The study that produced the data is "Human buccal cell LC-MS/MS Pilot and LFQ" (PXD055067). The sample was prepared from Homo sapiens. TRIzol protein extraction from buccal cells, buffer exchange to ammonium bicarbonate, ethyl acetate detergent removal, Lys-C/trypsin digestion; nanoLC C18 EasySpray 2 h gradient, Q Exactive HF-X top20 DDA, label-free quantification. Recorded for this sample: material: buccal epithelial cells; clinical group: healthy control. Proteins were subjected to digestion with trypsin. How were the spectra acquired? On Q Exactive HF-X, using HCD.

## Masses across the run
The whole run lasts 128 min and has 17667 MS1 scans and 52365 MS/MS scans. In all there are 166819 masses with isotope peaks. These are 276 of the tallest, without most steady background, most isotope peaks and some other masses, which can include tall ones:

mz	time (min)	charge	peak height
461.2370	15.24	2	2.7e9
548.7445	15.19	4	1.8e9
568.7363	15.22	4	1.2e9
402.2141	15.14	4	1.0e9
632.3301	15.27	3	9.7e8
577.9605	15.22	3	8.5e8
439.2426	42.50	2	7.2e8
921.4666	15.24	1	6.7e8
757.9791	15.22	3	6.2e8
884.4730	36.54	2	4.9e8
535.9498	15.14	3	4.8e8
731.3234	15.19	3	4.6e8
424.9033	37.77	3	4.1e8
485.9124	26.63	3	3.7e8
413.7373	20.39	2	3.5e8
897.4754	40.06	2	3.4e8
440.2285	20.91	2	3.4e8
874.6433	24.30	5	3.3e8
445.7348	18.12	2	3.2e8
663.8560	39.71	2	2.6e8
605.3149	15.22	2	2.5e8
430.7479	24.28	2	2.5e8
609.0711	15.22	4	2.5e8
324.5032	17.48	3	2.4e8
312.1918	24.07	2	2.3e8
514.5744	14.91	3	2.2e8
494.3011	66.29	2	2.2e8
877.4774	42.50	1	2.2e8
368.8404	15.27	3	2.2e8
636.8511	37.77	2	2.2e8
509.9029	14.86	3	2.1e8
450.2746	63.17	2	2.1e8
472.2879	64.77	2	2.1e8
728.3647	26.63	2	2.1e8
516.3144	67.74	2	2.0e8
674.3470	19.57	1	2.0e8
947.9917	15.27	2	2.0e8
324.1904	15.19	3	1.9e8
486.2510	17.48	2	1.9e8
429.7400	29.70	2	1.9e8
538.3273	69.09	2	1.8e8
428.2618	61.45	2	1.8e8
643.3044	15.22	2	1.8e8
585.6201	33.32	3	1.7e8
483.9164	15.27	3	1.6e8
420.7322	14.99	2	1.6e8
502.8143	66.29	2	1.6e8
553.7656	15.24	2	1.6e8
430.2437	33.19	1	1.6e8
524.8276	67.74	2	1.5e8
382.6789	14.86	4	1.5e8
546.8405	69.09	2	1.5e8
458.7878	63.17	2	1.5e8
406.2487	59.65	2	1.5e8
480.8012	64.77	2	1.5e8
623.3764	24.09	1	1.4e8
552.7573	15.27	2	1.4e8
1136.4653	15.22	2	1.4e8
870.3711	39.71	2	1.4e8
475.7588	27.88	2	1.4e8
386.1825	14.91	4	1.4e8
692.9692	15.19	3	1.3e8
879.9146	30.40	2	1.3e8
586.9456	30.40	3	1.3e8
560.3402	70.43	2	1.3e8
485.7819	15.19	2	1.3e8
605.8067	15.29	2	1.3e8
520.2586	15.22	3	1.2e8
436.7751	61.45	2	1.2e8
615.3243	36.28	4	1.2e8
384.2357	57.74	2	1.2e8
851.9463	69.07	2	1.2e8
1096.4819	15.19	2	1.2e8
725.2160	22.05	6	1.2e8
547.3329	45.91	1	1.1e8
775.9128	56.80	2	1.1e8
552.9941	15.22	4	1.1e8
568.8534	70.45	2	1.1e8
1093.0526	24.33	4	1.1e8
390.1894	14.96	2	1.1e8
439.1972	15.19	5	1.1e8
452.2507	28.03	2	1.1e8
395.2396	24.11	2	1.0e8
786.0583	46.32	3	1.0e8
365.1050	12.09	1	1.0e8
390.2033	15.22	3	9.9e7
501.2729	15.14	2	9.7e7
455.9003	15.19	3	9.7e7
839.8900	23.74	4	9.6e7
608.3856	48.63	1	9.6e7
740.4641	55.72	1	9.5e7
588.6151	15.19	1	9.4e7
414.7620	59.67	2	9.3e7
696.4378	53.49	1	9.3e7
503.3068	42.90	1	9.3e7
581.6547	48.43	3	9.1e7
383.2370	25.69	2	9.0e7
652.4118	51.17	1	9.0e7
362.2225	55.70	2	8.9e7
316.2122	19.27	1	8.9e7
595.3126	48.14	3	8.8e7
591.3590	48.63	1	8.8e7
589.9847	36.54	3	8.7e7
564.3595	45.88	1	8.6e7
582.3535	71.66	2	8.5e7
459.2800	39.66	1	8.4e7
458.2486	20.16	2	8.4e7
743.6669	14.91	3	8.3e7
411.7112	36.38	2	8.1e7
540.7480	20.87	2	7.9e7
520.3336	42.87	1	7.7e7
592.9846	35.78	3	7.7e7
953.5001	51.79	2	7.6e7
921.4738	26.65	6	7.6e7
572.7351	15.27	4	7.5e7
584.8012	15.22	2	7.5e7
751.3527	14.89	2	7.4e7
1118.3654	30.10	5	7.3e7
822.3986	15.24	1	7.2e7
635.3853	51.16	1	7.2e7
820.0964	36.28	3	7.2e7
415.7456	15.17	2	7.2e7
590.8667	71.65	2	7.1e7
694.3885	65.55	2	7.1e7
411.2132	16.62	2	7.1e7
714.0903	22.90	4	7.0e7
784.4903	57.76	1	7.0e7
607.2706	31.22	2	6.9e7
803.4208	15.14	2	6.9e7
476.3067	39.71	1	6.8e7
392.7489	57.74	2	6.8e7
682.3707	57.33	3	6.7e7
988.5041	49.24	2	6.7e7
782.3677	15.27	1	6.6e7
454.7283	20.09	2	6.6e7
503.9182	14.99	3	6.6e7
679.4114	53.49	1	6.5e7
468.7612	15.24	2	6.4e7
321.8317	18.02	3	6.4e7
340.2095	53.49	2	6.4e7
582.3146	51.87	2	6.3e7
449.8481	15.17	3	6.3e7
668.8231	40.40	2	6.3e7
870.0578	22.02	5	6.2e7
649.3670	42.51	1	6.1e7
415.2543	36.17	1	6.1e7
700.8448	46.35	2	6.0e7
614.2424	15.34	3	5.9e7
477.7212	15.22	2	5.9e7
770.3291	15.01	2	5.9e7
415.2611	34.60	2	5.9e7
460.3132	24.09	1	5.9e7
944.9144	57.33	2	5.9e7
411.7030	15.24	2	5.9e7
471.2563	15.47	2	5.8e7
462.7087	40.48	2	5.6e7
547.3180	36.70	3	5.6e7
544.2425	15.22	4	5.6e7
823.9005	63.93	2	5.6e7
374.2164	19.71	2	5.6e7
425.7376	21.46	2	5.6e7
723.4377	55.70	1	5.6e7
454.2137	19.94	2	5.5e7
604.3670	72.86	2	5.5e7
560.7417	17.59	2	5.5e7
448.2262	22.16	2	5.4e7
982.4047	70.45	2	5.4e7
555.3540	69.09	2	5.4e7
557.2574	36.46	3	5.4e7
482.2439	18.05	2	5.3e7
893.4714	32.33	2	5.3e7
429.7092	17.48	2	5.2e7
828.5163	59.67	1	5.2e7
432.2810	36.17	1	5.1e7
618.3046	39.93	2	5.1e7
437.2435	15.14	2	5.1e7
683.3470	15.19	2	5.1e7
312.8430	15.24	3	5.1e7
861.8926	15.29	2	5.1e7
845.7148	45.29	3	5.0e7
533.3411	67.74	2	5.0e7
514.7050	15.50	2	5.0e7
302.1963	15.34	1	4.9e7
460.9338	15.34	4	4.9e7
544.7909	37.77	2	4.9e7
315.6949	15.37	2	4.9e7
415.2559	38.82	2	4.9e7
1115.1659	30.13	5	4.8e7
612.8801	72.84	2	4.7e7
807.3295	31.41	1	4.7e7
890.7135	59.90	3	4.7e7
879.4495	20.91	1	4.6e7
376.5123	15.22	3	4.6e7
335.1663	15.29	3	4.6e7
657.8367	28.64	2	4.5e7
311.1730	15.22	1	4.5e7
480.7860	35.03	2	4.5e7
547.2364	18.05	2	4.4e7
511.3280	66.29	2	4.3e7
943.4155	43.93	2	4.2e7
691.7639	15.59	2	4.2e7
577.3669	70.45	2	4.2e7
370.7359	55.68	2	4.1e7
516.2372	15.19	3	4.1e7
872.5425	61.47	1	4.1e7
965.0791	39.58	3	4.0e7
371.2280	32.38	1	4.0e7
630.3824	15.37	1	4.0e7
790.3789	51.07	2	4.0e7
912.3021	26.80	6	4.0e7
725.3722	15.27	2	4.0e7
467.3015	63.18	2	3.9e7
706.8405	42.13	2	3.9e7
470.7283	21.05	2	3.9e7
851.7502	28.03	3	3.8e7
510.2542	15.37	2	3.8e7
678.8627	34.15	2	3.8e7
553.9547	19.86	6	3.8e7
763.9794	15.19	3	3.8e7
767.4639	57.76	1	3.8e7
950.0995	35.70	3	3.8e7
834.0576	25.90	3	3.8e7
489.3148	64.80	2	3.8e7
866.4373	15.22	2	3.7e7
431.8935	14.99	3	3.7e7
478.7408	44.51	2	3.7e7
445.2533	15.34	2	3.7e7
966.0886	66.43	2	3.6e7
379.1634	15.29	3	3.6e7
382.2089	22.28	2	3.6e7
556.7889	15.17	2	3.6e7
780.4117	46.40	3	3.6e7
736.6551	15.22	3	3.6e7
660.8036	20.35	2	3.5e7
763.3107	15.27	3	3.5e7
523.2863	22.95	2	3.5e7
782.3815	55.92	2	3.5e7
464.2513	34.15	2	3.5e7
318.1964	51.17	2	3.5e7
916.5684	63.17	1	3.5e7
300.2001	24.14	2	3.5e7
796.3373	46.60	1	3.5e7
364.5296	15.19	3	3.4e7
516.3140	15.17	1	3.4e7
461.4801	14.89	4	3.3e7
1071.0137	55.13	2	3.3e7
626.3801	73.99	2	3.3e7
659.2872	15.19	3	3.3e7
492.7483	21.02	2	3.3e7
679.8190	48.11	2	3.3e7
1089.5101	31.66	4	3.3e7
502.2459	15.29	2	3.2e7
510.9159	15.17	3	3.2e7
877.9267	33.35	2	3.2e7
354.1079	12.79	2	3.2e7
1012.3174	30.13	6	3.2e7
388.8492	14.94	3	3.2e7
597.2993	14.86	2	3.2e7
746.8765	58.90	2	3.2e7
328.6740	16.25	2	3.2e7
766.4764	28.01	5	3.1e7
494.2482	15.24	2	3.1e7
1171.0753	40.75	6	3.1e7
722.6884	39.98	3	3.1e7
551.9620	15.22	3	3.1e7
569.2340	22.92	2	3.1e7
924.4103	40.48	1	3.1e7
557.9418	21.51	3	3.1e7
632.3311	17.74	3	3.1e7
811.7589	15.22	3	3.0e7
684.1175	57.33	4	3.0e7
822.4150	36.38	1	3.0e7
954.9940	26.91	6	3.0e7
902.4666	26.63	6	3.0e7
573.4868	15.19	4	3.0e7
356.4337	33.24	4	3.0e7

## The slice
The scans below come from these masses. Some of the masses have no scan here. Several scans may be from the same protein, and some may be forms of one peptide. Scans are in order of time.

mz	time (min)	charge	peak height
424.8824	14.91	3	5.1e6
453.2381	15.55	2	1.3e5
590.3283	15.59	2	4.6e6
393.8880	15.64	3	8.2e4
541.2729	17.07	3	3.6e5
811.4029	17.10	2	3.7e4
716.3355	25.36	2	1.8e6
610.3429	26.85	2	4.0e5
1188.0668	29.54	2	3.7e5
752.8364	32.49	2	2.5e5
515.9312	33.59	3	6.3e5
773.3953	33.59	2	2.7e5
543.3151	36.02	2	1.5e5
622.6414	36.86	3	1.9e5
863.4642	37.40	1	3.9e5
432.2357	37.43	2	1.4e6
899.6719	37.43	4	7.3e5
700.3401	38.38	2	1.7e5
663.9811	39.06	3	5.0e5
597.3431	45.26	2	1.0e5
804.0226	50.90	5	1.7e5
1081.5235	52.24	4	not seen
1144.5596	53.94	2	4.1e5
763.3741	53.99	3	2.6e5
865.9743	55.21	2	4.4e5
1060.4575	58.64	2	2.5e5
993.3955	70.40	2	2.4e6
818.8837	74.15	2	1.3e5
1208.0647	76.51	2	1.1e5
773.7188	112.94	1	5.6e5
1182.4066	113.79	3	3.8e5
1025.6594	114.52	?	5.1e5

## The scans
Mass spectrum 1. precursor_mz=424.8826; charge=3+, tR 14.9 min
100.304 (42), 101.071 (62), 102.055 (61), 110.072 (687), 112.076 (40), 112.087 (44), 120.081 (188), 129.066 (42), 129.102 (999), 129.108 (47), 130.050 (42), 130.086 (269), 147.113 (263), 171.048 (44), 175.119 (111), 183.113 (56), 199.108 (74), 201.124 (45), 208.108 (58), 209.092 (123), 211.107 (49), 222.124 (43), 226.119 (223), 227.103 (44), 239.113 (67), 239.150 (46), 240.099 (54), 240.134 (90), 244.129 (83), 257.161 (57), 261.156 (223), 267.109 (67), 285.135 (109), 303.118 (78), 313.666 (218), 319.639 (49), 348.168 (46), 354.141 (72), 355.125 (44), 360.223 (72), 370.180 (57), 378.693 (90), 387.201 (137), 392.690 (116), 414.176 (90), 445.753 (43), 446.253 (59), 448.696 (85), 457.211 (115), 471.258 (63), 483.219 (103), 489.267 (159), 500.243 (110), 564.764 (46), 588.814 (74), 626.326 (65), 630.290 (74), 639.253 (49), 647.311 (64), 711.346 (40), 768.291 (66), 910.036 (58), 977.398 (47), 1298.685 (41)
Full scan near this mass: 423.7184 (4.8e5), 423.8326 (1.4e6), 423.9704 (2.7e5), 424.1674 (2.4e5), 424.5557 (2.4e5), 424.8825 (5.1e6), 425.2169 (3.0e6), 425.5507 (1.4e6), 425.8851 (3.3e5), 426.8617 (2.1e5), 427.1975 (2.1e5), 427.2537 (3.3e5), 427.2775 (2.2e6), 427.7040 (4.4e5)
Interpreted peaks: 101.071 [immonium Q], 102.055 [immonium E], 110.072 [immonium H], 120.081 [b2-H2O²⁺], 129.102 [y1-H2O], 130.086 [y1-NH3], 147.113 [y1], 239.113 [internal HE-CO], 239.150 [b2-H2O], 240.134 [b2-NH3], 244.129 [y2-NH3], 257.161 [b2], 261.156 [y2], 267.109 [internal HE], 285.135 [internal FH], 313.666 [y5²⁺], 360.223 [y3], 387.201 [y6²⁺], 392.690 [b6²⁺], 414.176 [internal FHE], 448.696 [b7-NH3²⁺], 457.211 [b7²⁺], 471.258 [y4-H2O], 483.219 [b4-NH3], 489.267 [y4], 500.243 [b4], 626.326 [y5], 630.290 [b5-NH3], 647.311 [b5]
Assignment: KQQDFHEVNK
Probability: 99%

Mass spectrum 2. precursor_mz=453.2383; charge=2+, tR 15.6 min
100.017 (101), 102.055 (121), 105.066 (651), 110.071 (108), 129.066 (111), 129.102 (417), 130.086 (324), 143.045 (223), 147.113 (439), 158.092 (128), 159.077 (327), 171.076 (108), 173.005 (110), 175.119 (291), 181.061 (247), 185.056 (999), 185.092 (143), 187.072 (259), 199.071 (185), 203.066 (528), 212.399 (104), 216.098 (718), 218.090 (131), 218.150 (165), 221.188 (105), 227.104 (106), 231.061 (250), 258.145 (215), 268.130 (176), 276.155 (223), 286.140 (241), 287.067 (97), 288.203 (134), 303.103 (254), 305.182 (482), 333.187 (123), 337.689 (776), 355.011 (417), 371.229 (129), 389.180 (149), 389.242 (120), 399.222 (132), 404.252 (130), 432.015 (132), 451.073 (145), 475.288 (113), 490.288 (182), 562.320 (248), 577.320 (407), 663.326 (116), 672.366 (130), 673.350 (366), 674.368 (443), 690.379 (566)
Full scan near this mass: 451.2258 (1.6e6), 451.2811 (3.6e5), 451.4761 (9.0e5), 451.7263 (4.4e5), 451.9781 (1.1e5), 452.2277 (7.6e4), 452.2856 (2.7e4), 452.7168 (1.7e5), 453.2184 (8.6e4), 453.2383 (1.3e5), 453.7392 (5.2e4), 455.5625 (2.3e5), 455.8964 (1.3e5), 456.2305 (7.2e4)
Interpreted peaks: 129.102 [y1-H2O], 130.086 [y1-NH3], 147.113 [y1], 199.071 [b2-NH3], 216.098 [b2], 218.150 [y2], 258.145 [internal SAV], 305.182 [y3], 404.252 [y4], 475.288 [y5], 562.320 [y6], 672.366 [y7-H2O], 673.350 [y7-NH3], 690.379 [y7]
Assignment: SQQSAVSAK
Probability: 99%

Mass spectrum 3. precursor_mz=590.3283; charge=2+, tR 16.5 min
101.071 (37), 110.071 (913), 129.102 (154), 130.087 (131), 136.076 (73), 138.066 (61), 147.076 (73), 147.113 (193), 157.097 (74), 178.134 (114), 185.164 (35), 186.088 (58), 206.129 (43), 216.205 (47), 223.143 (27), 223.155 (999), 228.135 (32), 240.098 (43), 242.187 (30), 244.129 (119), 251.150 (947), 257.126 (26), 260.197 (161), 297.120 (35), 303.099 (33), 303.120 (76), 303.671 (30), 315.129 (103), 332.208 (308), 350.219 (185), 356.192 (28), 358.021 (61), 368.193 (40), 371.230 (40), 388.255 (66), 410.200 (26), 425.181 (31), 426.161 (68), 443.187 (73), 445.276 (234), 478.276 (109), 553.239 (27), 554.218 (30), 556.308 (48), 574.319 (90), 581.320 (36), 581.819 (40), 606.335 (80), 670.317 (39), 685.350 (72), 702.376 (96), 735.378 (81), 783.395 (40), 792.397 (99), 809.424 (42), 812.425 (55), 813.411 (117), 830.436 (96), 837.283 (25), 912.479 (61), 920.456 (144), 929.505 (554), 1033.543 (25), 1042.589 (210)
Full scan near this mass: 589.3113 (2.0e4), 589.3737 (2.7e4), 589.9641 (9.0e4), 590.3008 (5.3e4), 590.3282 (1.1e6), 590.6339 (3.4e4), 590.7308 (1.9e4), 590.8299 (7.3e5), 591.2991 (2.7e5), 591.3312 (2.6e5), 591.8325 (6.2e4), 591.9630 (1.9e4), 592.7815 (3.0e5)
Interpreted peaks: 101.071 [immonium Q], 110.071 [immonium H], 129.102 [y1-H2O], 130.087 [y1-NH3], 147.113 [y1], 186.088 [internal GQ], 223.155 [a2], 228.135 [internal VQ], 242.187 [y2-H2O], 251.150 [b2], 257.126 [internal QQ], 260.197 [y2], 297.120 [internal QEG-H2O], 303.671 [b5²⁺], 315.129 [internal QEG], 332.208 [b3-H2O], 350.219 [b3], 356.192 [internal VQQ], 368.193 [b6²⁺], 371.230 [y3-NH3], 388.255 [y3], 443.187 [internal QQEG], 445.276 [y4], 478.276 [b4], 556.308 [y5-H2O], 574.319 [y5], 581.320 [precursor-H2O²⁺], 581.819 [precursor-NH3²⁺], 606.335 [b5], 685.350 [y6-NH3], 702.376 [y6], 735.378 [b6], 792.397 [b7], 812.425 [y7-H2O], 813.411 [y7-NH3], 830.436 [y7], 912.479 [y8-NH3], 920.456 [b8], 929.505 [y8], 1033.543 [b9], 1042.589 [y9]
Assignment: HLVQQEGQLK
Probability: 99%

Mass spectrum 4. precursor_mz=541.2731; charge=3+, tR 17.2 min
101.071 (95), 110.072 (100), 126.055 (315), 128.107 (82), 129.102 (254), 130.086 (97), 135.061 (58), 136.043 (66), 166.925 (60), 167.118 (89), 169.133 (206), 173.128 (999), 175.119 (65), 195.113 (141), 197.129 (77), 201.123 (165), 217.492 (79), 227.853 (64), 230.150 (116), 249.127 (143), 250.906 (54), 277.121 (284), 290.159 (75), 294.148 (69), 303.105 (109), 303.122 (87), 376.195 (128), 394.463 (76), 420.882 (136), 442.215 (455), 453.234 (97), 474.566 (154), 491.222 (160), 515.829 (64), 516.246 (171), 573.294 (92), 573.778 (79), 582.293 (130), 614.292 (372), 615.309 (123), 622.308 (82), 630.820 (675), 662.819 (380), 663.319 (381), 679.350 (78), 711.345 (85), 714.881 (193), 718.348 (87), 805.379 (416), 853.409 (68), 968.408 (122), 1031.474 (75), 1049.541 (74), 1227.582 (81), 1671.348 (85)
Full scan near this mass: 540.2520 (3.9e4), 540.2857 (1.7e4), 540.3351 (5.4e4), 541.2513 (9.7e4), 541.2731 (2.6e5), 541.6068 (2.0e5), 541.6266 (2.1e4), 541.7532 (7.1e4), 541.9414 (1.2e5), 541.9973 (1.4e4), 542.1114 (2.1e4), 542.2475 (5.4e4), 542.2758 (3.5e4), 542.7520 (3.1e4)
Interpreted peaks: 101.071 [immonium Q], 110.072 [immonium H], 129.102 [y1-H2O], 130.086 [y1-NH3], 173.128 [a2], 201.123 [b2], 230.150 [y2-CH4SO], 277.121 [y2-NH3], 294.148 [y2], 442.215 [y11³⁺], 474.566 [y12³⁺], 582.293 [y10-CH4SO²⁺], 614.292 [y10²⁺], 615.309 [y5-CH4SO], 630.820 [y11-CH4SO²⁺], 662.819 [y11²⁺], 663.319 [y11²⁺ isotope], 679.350 [y12-CH4SO²⁺], 711.345 [y12²⁺], 1227.582 [y10]
Assignment: TVPPPVNTHQEQM[+15.9949]K
Probability: 90%

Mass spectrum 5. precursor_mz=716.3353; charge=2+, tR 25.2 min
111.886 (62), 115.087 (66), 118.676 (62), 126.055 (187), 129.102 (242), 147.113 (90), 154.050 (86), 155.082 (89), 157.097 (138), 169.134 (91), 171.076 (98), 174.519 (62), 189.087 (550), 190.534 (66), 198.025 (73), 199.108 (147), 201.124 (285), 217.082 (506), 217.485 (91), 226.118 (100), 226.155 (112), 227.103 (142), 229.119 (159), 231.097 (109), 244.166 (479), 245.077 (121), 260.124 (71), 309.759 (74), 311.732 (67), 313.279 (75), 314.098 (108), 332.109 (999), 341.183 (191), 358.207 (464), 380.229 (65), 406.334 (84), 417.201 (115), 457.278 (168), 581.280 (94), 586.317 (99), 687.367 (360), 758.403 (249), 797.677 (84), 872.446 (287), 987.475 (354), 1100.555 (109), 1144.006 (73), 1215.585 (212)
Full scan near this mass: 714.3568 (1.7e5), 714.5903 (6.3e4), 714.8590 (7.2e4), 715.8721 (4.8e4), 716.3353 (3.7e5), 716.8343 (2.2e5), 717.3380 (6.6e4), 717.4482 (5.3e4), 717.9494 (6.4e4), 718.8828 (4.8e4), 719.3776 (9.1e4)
Interpreted peaks: 129.102 [y1-H2O], 147.113 [y1], 189.087 [a2], 201.124 [internal DL-CO], 217.082 [b2], 226.155 [y2-H2O], 229.119 [internal DL], 231.097 [internal TE], 244.166 [y2], 245.077 [internal ED], 314.098 [b3-H2O], 332.109 [b3], 341.183 [y3-NH3], 358.207 [y3], 457.278 [y4], 586.317 [y5], 687.367 [y6], 758.403 [y7], 872.446 [y8], 987.475 [y9], 1100.555 [y10], 1215.585 [y11]
Assignment: SEDLDNATEVNPK
Probability: 99%

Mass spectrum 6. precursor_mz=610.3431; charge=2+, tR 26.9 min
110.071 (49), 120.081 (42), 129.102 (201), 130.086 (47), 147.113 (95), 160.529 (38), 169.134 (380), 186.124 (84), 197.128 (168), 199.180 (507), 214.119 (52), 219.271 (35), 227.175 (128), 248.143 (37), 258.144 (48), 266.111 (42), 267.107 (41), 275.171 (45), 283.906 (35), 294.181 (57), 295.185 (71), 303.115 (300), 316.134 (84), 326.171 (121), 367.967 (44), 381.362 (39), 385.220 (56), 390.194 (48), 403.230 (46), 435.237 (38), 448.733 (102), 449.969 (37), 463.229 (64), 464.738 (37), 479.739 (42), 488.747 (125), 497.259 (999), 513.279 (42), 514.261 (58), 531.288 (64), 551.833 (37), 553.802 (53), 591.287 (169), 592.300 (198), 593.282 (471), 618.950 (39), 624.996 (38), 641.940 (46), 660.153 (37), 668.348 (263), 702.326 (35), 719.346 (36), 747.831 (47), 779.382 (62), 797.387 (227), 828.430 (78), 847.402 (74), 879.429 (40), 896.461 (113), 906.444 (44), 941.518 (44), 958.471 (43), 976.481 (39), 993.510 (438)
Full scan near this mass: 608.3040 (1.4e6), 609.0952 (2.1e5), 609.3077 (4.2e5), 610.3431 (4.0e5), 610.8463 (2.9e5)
Interpreted peaks: 110.071 [immonium H], 129.102 [y1-H2O], 130.086 [y1-NH3], 147.113 [y1], 169.134 [internal PV-CO], 197.128 [internal PV], 199.180 [a2], 227.175 [b2], 258.144 [y2-NH3], 267.107 [internal EH], 275.171 [y2], 326.171 [internal PVE], 385.220 [y3-H2O], 390.194 [y6-H2O²⁺], 403.230 [y3], 448.733 [y7²⁺], 463.229 [internal PVEH], 488.747 [y8-NH3²⁺], 497.259 [y8²⁺], 513.279 [y4-H2O], 514.261 [y4-NH3], 531.288 [y4], 553.802 [y9²⁺], 591.287 [internal PVEHQ], 668.348 [y5], 719.346 [internal PVEHQQ], 779.382 [y6-H2O], 797.387 [y6], 879.429 [y7-NH3], 896.461 [y7], 976.481 [y8-NH3], 993.510 [y8]
Assignment: LLPVEHQQQK
Probability: 99%

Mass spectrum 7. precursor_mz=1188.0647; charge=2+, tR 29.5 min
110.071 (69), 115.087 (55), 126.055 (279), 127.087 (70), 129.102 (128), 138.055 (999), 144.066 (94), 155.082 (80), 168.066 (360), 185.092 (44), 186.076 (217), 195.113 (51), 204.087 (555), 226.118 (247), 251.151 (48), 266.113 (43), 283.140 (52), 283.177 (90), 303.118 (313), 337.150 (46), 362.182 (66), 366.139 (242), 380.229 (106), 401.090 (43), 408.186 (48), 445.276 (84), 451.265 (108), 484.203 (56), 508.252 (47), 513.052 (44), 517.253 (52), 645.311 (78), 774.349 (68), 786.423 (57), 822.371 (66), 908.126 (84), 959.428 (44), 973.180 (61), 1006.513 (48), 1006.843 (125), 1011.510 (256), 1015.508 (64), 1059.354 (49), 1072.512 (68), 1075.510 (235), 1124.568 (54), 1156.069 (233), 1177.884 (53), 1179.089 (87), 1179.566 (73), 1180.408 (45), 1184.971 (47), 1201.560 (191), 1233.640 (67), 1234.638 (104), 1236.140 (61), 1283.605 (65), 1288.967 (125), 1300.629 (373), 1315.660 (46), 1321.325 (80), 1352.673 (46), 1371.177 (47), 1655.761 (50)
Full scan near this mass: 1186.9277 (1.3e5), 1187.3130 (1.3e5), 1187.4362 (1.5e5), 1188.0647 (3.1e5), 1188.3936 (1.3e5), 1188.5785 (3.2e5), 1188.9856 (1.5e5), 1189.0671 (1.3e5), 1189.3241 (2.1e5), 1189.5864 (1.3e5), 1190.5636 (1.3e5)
Interpreted peaks: 110.071 [immonium H], 129.102 [y1-H2O], 251.151 [b2], 362.182 [b3-H2O], 445.276 [y4], 517.253 [b4], 645.311 [b5], 774.349 [b6], 959.428 [b8], 1011.510 [y9-CH4SO], 1072.512 [b9], 1075.510 [y9], 1156.069 [precursor-CH4SO²⁺], 1179.566 [precursor-NH3²⁺], 1201.560 [b10], 1283.605 [b11-NH3], 1300.629 [b11], 1655.761 [b14]
Assignment: HLEHQEGQLEVPEEQM[+15.9949]GQLK
Probability: 90%

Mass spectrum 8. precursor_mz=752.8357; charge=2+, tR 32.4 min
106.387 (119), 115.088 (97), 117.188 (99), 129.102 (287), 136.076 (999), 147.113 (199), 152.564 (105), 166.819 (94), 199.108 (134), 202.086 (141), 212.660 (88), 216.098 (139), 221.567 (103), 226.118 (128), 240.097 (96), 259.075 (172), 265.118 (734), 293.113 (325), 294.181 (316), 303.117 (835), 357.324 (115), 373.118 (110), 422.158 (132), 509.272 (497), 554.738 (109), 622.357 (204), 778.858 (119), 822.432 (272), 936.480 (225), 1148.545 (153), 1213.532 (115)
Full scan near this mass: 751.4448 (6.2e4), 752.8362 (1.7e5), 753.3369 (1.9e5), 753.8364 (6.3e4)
Interpreted peaks: 129.102 [y1-H2O], 136.076 [immonium Y], 147.113 [y1], 216.098 [internal SQ], 265.118 [a2], 293.113 [b2], 294.181 [y2], 422.158 [b3], 509.272 [y4], 622.357 [y5], 822.432 [y7], 936.480 [y8]
Assignment: YEEM[+15.9949]NAEISQFK
Probability: 99%

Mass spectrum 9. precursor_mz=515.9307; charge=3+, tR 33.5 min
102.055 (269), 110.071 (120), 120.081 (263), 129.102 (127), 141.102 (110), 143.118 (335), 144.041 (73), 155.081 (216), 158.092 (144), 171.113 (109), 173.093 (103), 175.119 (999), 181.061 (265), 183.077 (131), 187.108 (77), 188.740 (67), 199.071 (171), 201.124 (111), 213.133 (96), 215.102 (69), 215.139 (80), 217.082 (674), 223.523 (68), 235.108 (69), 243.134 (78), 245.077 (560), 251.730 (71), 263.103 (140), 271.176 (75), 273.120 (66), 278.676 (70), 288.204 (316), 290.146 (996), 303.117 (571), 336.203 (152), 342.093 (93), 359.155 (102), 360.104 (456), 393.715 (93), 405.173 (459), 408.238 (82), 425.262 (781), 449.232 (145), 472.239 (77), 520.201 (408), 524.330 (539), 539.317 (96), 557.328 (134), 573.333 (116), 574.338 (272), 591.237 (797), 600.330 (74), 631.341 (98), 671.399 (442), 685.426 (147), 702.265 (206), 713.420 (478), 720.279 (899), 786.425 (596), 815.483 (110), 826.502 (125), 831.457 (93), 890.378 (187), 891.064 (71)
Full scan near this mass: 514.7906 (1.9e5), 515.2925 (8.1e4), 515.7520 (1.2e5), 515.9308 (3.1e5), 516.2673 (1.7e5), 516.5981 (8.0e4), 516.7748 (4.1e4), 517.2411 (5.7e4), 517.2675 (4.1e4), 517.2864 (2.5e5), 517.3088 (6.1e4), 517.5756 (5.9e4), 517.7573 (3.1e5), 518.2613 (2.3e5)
Interpreted peaks: 102.055 [immonium E], 158.092 [y1-NH3], 175.119 [y1], 273.120 [y2-NH3], 290.146 [y2], 359.155 [internal DSVG], 405.173 [y3], 520.201 [y4], 539.317 [b5-H2O], 557.328 [b5], 591.237 [y5], 685.426 [a7], 702.265 [y6-H2O], 713.420 [b7], 720.279 [y6], 826.502 [b8], 890.378 [y8]
Assignment: KILDSVGIEADDDR
Probability: 99%

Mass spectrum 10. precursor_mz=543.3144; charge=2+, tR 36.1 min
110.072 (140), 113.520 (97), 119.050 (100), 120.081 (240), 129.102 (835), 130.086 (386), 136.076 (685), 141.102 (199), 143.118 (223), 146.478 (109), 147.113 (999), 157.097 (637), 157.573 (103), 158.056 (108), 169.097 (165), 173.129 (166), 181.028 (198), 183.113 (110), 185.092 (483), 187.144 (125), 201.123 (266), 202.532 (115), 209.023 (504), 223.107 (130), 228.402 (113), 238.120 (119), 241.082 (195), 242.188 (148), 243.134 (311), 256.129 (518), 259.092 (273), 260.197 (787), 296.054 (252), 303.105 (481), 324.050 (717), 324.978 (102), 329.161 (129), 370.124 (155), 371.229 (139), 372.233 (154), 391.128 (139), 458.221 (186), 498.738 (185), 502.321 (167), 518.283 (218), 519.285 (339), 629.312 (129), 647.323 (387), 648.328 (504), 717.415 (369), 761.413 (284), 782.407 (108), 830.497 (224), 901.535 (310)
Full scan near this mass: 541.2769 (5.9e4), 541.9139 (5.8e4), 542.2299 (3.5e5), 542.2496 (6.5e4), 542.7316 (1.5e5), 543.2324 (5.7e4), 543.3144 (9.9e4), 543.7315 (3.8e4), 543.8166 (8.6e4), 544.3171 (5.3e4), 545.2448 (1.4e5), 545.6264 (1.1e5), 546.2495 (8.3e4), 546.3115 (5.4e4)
Interpreted peaks: 129.102 [y1-H2O], 130.086 [y1-NH3], 147.113 [y1], 157.097 [a2], 185.092 [b2], 238.120 [b3-H2O], 242.188 [y2-H2O], 256.129 [b3], 260.197 [y2], 458.221 [internal LSQE], 502.321 [y4], 717.415 [y6], 830.497 [y7], 901.535 [y8]
Assignment: SPALSQELLK
Probability: 99%

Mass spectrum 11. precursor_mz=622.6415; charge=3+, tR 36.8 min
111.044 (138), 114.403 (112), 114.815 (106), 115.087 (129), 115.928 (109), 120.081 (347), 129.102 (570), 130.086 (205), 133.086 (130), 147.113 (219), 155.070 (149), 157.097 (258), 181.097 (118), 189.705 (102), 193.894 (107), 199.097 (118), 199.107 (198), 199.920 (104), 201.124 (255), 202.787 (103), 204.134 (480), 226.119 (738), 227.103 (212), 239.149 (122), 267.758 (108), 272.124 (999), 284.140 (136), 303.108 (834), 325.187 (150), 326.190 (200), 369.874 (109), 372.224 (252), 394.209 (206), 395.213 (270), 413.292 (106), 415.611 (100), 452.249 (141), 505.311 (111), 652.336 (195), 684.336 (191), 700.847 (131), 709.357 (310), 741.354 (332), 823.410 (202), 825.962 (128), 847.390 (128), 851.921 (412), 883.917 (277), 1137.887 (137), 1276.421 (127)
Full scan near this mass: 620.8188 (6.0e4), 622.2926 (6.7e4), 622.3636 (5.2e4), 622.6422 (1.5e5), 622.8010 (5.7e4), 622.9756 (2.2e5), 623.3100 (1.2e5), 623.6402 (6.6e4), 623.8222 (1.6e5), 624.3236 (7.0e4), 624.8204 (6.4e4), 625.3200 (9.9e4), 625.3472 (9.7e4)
Interpreted peaks: 120.081 [immonium F], 129.102 [a2], 130.086 [y1-NH3], 147.113 [y1], 157.097 [b2], 204.134 [y2], 272.124 [b3], 284.140 [y5²⁺], 452.249 [y4], 652.336 [y12-CH4SO²⁺], 684.336 [y12²⁺], 709.357 [y13-CH4SO²⁺], 741.354 [y13²⁺], 851.921 [y16-CH4SO²⁺], 883.917 [y16²⁺]
Assignment: VGDINTERPGM[+15.9949]LDFTGK
Probability: 90%
Other possibilities: VGDINTERP[+15.9949]GMLDFTGK 5%

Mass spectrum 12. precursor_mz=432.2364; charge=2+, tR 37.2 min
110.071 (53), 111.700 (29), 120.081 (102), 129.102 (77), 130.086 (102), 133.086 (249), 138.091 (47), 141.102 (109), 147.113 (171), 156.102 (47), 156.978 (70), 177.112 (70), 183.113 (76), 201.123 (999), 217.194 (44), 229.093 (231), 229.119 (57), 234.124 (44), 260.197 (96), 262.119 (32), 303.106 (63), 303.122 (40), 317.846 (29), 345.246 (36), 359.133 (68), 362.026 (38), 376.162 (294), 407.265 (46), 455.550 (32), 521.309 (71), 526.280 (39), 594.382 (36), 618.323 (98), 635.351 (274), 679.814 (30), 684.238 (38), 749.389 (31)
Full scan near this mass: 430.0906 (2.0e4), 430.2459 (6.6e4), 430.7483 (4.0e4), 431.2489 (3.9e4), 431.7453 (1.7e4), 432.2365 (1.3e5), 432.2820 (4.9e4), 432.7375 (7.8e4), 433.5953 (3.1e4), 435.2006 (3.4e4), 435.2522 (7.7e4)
Interpreted peaks: 120.081 [immonium F], 129.102 [y1-H2O], 130.086 [y1-NH3], 147.113 [y1], 201.123 [a2], 229.093 [internal NN], 229.119 [b2], 234.124 [internal NF-CO], 260.197 [y2], 262.119 [internal NF], 376.162 [internal NNF], 407.265 [y3], 521.309 [y4], 618.323 [y5-NH3], 635.351 [y5]
Assignment: DLNNFIK
Probability: 99%

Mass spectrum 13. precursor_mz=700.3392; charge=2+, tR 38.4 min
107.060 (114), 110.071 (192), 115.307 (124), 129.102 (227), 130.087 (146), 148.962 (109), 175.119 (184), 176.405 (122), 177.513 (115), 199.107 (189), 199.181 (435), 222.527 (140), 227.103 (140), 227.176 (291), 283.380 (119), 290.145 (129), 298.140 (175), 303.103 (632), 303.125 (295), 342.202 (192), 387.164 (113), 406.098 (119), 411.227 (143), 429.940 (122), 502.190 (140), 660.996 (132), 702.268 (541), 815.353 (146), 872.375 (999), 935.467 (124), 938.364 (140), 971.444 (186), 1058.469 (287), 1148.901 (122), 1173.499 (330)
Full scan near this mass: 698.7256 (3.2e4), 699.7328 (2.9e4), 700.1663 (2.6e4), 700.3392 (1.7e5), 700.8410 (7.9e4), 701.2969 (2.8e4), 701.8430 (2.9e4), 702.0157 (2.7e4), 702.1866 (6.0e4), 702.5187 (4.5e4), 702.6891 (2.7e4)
Interpreted peaks: 175.119 [y1], 199.181 [a2], 227.176 [b2], 290.145 [y2], 342.202 [b3], 387.164 [y3], 411.227 [b4-H2O], 502.190 [y4], 702.268 [y6], 815.353 [y7], 872.375 [y8], 971.444 [y9], 1058.469 [y10], 1173.499 [y11]
Assignment: ILDSVGIEADD[-18.0106]DR
Probability: 80%
Other possibilities: ILDSVGIEAD[-18.0106]DDR 5%; another sequence or form 15%

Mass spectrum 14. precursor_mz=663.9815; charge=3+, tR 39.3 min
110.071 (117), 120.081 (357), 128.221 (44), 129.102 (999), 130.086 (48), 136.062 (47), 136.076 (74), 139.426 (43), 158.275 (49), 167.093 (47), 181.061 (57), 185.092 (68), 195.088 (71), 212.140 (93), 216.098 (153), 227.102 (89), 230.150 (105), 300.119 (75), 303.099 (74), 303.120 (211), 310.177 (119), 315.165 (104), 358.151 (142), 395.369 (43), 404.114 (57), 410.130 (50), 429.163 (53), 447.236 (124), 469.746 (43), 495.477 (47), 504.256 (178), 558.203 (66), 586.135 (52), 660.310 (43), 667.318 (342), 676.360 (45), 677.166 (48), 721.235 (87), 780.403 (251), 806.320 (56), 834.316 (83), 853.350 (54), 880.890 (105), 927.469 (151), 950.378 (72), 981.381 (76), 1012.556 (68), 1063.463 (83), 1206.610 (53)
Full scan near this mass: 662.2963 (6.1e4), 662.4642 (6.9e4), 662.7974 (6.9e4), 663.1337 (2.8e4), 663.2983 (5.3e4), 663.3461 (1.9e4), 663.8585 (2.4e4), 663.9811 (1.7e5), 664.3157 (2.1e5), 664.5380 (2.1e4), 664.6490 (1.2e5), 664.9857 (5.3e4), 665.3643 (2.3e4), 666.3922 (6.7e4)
Interpreted peaks: 110.071 [immonium H], 120.081 [immonium F], 129.102 [y1-H2O], 130.086 [y1-NH3], 136.076 [immonium Y], 167.093 [internal GH-CO], 185.092 [internal PS], 195.088 [internal GH], 212.140 [b2-H2O], 230.150 [b2], 300.119 [internal PSD], 310.177 [y2], 358.151 [internal YGH], 429.163 [internal PSDE], 447.236 [y3], 504.256 [y4], 558.203 [internal PSDEE], 667.318 [y5], 721.235 [internal PSDEEM[+31.9898]], 780.403 [y6], 880.890 [y14²⁺], 927.469 [y7], 950.378 [b8], 1063.463 [b9]
Assignment: TKPSDEEM[+31.9898]LFIYGHYK
Probability: 80%
Other possibilities: another sequence or form 20%

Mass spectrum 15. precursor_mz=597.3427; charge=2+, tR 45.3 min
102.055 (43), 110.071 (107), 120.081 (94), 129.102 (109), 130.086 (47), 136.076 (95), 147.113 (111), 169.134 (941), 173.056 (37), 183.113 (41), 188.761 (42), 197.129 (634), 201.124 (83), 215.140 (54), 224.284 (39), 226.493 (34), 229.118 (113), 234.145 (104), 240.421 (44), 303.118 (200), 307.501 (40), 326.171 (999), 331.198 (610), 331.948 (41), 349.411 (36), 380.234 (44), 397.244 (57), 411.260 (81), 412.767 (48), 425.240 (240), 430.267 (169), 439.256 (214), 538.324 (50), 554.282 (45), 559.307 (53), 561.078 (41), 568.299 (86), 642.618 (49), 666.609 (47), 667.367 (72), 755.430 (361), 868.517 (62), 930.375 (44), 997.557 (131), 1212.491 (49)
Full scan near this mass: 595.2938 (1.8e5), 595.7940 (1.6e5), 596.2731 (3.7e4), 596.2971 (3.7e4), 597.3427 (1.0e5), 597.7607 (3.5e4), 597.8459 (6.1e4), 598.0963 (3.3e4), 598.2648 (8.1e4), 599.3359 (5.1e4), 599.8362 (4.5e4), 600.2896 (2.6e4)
Interpreted peaks: 102.055 [immonium E], 129.102 [y1-H2O], 130.086 [y1-NH3], 147.113 [y1], 169.134 [a2], 197.129 [b2], 201.124 [internal VE-CO], 229.118 [internal VE], 234.145 [y2], 326.171 [b3], 331.198 [y3], 411.260 [a4], 425.240 [internal PVEV], 430.267 [y4], 439.256 [b4], 559.307 [y5], 755.430 [y7], 868.517 [y8], 997.557 [y9]
Assignment: PVELPVEVPSK
Probability: 99%

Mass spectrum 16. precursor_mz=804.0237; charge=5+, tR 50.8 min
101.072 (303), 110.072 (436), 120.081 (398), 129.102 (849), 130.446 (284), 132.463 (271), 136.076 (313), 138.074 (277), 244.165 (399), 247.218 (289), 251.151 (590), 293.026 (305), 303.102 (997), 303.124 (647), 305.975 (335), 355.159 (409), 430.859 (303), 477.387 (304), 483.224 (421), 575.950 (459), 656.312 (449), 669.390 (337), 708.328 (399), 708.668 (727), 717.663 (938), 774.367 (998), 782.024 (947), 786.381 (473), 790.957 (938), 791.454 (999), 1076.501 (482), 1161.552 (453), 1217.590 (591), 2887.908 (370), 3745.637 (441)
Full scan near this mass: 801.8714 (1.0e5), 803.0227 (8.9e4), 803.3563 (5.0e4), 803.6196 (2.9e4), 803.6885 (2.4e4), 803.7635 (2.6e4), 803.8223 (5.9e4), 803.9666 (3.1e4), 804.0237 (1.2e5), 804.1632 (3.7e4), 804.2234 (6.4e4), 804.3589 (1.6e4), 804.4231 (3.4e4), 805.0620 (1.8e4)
Interpreted peaks: 101.072 [immonium Q], 110.072 [immonium H], 129.102 [y1-H2O], 251.151 [b2], 355.159 [internal PEQ], 483.224 [internal PEQQ], 656.312 [b11-H2O²⁺], 669.390 [y11-NH3²⁺], 717.663 [b18³⁺], 774.367 [b20³⁺], 786.381 [b13²⁺], 790.957 [y13²⁺], 791.454 [y13²⁺ isotope], 1217.590 [b21²⁺]
Assignment: HLEQQEGQLEHLEHQEGQLGLPEQQVLQLKQLEK at M+2
Probability: 55%
Other possibilities: another sequence or form 45%

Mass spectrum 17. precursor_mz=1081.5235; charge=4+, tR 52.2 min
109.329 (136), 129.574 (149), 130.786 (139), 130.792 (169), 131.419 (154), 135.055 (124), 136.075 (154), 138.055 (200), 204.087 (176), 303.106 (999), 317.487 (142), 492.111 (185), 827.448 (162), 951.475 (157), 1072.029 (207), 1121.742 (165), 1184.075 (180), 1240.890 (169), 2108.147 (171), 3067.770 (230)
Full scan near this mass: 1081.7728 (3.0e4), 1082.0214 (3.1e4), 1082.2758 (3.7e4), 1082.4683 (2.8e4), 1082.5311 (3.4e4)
Interpreted peaks: none made
Assignment: unknown

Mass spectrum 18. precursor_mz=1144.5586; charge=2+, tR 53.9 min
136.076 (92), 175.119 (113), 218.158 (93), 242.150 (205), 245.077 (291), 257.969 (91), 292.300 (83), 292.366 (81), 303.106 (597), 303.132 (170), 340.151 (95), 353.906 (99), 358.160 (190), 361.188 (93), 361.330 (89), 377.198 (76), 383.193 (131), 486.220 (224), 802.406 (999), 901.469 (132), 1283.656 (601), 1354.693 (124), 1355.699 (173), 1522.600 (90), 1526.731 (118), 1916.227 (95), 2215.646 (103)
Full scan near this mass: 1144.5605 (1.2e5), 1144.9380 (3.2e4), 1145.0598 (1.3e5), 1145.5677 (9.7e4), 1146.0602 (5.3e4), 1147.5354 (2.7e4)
Interpreted peaks: 136.076 [immonium Y], 175.119 [y1], 242.150 [internal LQ], 245.077 [b2], 340.151 [b3-H2O], 358.160 [b3], 383.193 [internal PGEV], 486.220 [b4], 802.406 [y8], 901.469 [y9], 1283.656 [y13], 1354.693 [y14], 1355.699 [y14 isotope], 1526.731 [y16]
Assignment: DELQLYGDAPGEVVPSGESGLR
Probability: 90%

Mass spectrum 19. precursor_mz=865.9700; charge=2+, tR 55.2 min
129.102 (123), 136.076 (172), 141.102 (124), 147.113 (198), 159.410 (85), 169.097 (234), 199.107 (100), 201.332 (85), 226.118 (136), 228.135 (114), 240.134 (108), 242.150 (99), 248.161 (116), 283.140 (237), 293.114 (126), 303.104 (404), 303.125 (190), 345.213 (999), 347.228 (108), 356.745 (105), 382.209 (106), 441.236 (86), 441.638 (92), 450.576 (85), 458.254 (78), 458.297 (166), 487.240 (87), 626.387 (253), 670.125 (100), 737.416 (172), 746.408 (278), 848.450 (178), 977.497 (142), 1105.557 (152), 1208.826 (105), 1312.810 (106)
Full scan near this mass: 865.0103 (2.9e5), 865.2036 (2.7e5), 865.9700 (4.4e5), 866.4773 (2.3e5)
Interpreted peaks: 129.102 [y1-H2O], 141.102 [a2], 147.113 [y1], 169.097 [b2], 199.107 [internal PT], 226.118 [internal QP], 228.135 [internal QV], 240.134 [b3], 242.150 [internal IQ], 248.161 [y2], 283.140 [internal PGQ], 345.213 [y3], 382.209 [internal PGQV], 458.297 [y4], 626.387 [y6], 737.416 [y7-NH3], 746.408 [y14²⁺], 977.497 [b10], 1105.557 [b11]
Assignment: APAPGQVQDIQPALPTK
Probability: 90%

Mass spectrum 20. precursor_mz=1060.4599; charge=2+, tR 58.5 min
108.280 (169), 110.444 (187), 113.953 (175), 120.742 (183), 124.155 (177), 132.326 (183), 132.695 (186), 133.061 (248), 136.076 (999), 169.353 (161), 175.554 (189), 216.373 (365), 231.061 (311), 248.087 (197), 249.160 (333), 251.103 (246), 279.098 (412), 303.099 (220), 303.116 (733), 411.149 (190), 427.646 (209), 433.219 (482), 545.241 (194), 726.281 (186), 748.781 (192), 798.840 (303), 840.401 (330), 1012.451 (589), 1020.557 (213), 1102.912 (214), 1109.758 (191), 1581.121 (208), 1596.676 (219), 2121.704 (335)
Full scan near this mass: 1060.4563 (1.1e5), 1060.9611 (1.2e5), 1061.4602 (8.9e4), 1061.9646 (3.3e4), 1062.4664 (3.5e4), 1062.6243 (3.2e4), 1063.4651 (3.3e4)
Interpreted peaks: 133.061 [y1], 136.076 [immonium Y], 231.061 [y2-NH3], 248.087 [y2], 411.149 [y3], 433.219 [b3], 798.840 [b13²⁺], 840.401 [b6], 1012.451 [b8], 1596.676 [b13]
Assignment: REFPFYGDYGSNYLYDN
Probability: 90%

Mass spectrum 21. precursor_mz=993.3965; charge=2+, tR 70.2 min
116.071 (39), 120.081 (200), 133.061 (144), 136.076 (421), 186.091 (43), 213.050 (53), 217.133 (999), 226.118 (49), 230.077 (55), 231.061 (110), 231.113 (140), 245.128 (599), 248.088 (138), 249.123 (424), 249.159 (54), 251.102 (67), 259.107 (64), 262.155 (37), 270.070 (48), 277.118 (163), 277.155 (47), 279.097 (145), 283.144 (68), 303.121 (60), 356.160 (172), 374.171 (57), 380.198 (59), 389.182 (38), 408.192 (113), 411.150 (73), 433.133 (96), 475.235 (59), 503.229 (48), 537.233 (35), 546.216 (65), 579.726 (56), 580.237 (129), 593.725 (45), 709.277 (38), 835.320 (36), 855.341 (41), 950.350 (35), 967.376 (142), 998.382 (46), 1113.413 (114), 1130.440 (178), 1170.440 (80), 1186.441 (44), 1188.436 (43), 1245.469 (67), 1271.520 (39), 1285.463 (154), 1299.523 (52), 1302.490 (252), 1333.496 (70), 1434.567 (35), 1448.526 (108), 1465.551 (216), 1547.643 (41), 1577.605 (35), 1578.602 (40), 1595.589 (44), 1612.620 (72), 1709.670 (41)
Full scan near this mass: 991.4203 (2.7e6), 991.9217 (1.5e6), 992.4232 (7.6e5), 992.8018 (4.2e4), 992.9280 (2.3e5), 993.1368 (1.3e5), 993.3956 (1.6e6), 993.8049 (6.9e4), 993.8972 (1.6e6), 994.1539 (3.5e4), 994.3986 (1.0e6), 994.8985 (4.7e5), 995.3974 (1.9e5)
Interpreted peaks: 120.081 [immonium F], 133.061 [y1], 136.076 [immonium Y], 217.133 [internal FP-CO], 245.128 [internal FP], 249.123 [a2], 249.159 [internal YL-CO], 251.102 [internal DY-CO], 259.107 [b2-H2O], 270.070 [y2], 277.118 [b2], 277.155 [internal YL], 279.097 [internal DY], 356.160 [b3-H2O], 374.171 [b3], 408.192 [internal PFY], 433.133 [y3], 503.229 [b4-H2O], 546.216 [y4], 580.237 [internal PFYGD], 709.277 [y5], 950.350 [y8-NH3], 967.376 [y8], 1113.413 [y9-NH3], 1130.440 [y9], 1245.469 [y10], 1285.463 [y11-NH3], 1302.490 [y11], 1448.526 [y12-NH3], 1465.551 [y12], 1595.589 [y13-NH3], 1612.620 [y13], 1709.670 [y14]
Assignment: EFPFYGDYGSNYLYDN, carrying a sodium ion in place of a proton (+21.982 Da) at an undetermined site
Probability: 90%

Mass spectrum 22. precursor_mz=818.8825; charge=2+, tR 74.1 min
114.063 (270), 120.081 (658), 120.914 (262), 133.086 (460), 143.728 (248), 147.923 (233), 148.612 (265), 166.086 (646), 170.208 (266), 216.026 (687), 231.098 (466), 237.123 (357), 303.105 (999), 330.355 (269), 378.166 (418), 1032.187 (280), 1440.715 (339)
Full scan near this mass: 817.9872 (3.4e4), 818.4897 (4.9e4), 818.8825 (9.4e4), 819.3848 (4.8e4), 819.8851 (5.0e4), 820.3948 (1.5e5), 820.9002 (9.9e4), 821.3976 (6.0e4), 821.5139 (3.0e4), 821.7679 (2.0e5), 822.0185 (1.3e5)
Interpreted peaks: 120.081 [immonium F], 166.086 [y1], 231.098 [b2], 237.123 [y2], 378.166 [b3]
Assignment: TEFLSFM[+15.9949]NTELAAF
Probability: 90%

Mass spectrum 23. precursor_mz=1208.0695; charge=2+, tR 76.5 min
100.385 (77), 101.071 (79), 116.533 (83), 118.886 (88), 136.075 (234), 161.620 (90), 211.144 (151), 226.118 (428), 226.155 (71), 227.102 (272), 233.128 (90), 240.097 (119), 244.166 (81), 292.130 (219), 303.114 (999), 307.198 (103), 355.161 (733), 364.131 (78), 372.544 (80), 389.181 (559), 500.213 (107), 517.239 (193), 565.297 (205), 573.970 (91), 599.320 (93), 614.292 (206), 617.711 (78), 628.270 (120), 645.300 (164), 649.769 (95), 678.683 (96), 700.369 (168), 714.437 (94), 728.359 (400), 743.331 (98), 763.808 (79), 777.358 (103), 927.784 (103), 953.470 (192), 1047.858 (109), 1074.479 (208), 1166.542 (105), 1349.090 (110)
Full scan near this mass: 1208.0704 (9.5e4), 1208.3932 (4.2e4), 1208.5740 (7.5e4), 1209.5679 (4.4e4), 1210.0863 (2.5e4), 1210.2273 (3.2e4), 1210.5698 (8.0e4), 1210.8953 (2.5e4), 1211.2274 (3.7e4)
Interpreted peaks: 101.071 [immonium Q], 136.075 [immonium Y], 227.102 [b2], 355.161 [b3], 389.181 [internal YPQ], 517.239 [internal QPYQ], 565.297 [b5], 599.320 [internal PLYPQ], 614.292 [internal PQPYQ], 645.300 [internal PQYQQ], 700.369 [a6], 728.359 [b6], 777.358 [internal PYQPQY], 953.470 [b8], 1074.479 [y8]
Assignment: PEQPLYPQPYQPQYQQYTF
Probability: 90%

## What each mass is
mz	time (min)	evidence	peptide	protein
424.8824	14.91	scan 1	KQQDFHEVNK	SCEL
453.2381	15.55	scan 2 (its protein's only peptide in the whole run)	SQQSAVSAK	CRCT1 (rests on one peptide)
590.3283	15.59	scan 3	HLVQQEGQLK	IVL
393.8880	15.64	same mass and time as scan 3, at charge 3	HLVQQEGQLK	IVL
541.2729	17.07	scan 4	TVPPPVNTHQEQM[+15.9949]K	IVL
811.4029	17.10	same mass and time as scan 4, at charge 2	TVPPPVNTHQEQM[+15.9949]K	IVL
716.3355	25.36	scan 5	SEDLDNATEVNPK	SCEL
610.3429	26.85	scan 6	LLPVEHQQQK	IVL
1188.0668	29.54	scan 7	HLEHQEGQLEVPEEQM[+15.9949]GQLK	IVL
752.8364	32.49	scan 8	YEEM[+15.9949]NAEISQFK	GBP6
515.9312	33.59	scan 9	KILDSVGIEADDDR	RPLP2
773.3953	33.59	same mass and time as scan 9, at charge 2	KILDSVGIEADDDR	RPLP2
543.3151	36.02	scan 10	SPALSQELLK	IVL
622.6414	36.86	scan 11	VGDINTERPGM[+15.9949]LDFTGK (site uncertain)	DBI
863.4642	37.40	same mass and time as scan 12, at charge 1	DLNNFIK	SCEL
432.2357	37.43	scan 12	DLNNFIK	SCEL
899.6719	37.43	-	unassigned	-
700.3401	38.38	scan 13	ILDSVGIEADD[-18.0106]DR (site uncertain)	RPLP2
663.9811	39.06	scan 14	TKPSDEEM[+31.9898]LFIYGHYK (uncertain)	DBI, if the peptide is right
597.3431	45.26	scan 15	PVELPVEVPSK	IVL
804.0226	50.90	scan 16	HLEQQEGQLEHLEHQEGQLGLPEQQVLQLKQLEK at M+2 (uncertain)	IVL, if the peptide is right
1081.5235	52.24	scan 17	unassigned	-
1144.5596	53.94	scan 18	DELQLYGDAPGEVVPSGESGLR	TMEM40
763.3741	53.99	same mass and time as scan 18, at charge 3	DELQLYGDAPGEVVPSGESGLR	TMEM40
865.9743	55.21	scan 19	APAPGQVQDIQPALPTK	IVL
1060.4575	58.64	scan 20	REFPFYGDYGSNYLYDN	HTN1
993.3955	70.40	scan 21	EFPFYGDYGSNYLYDN, carrying a sodium ion in place of a proton (+21.982 Da) at an undetermined site	HTN1
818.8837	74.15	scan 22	TEFLSFM[+15.9949]NTELAAF	S100A11
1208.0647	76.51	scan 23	PEQPLYPQPYQPQYQQYTF	STATH
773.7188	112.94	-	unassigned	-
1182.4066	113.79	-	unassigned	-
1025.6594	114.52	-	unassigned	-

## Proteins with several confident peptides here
- Scans 1, 5 and 12: 3 peptides of Sciellin (SCEL, O95171). These scans cover residues 26-35, 347-359 and 409-415 of its 688 residues.
- Scans 3, 4, 6, 7, 10, 15 and 19: 7 peptides of Involucrin (IVL, P07476). These scans cover residues 12-35, 48-58, 265-284, 395-404, 546-562 and 566-575 of its 585 residues. Scan 16 may belong here too.
- Scans 9 and 13: 2 peptides of Large ribosomal subunit protein P2 (RPLP2, P05387). These scans cover residues 25-38 of its 115 residues.
- Scans 20 and 21: 2 peptides of Histatin-1 (HTN1, P15515). These scans cover residues 41-57 of its 57 residues.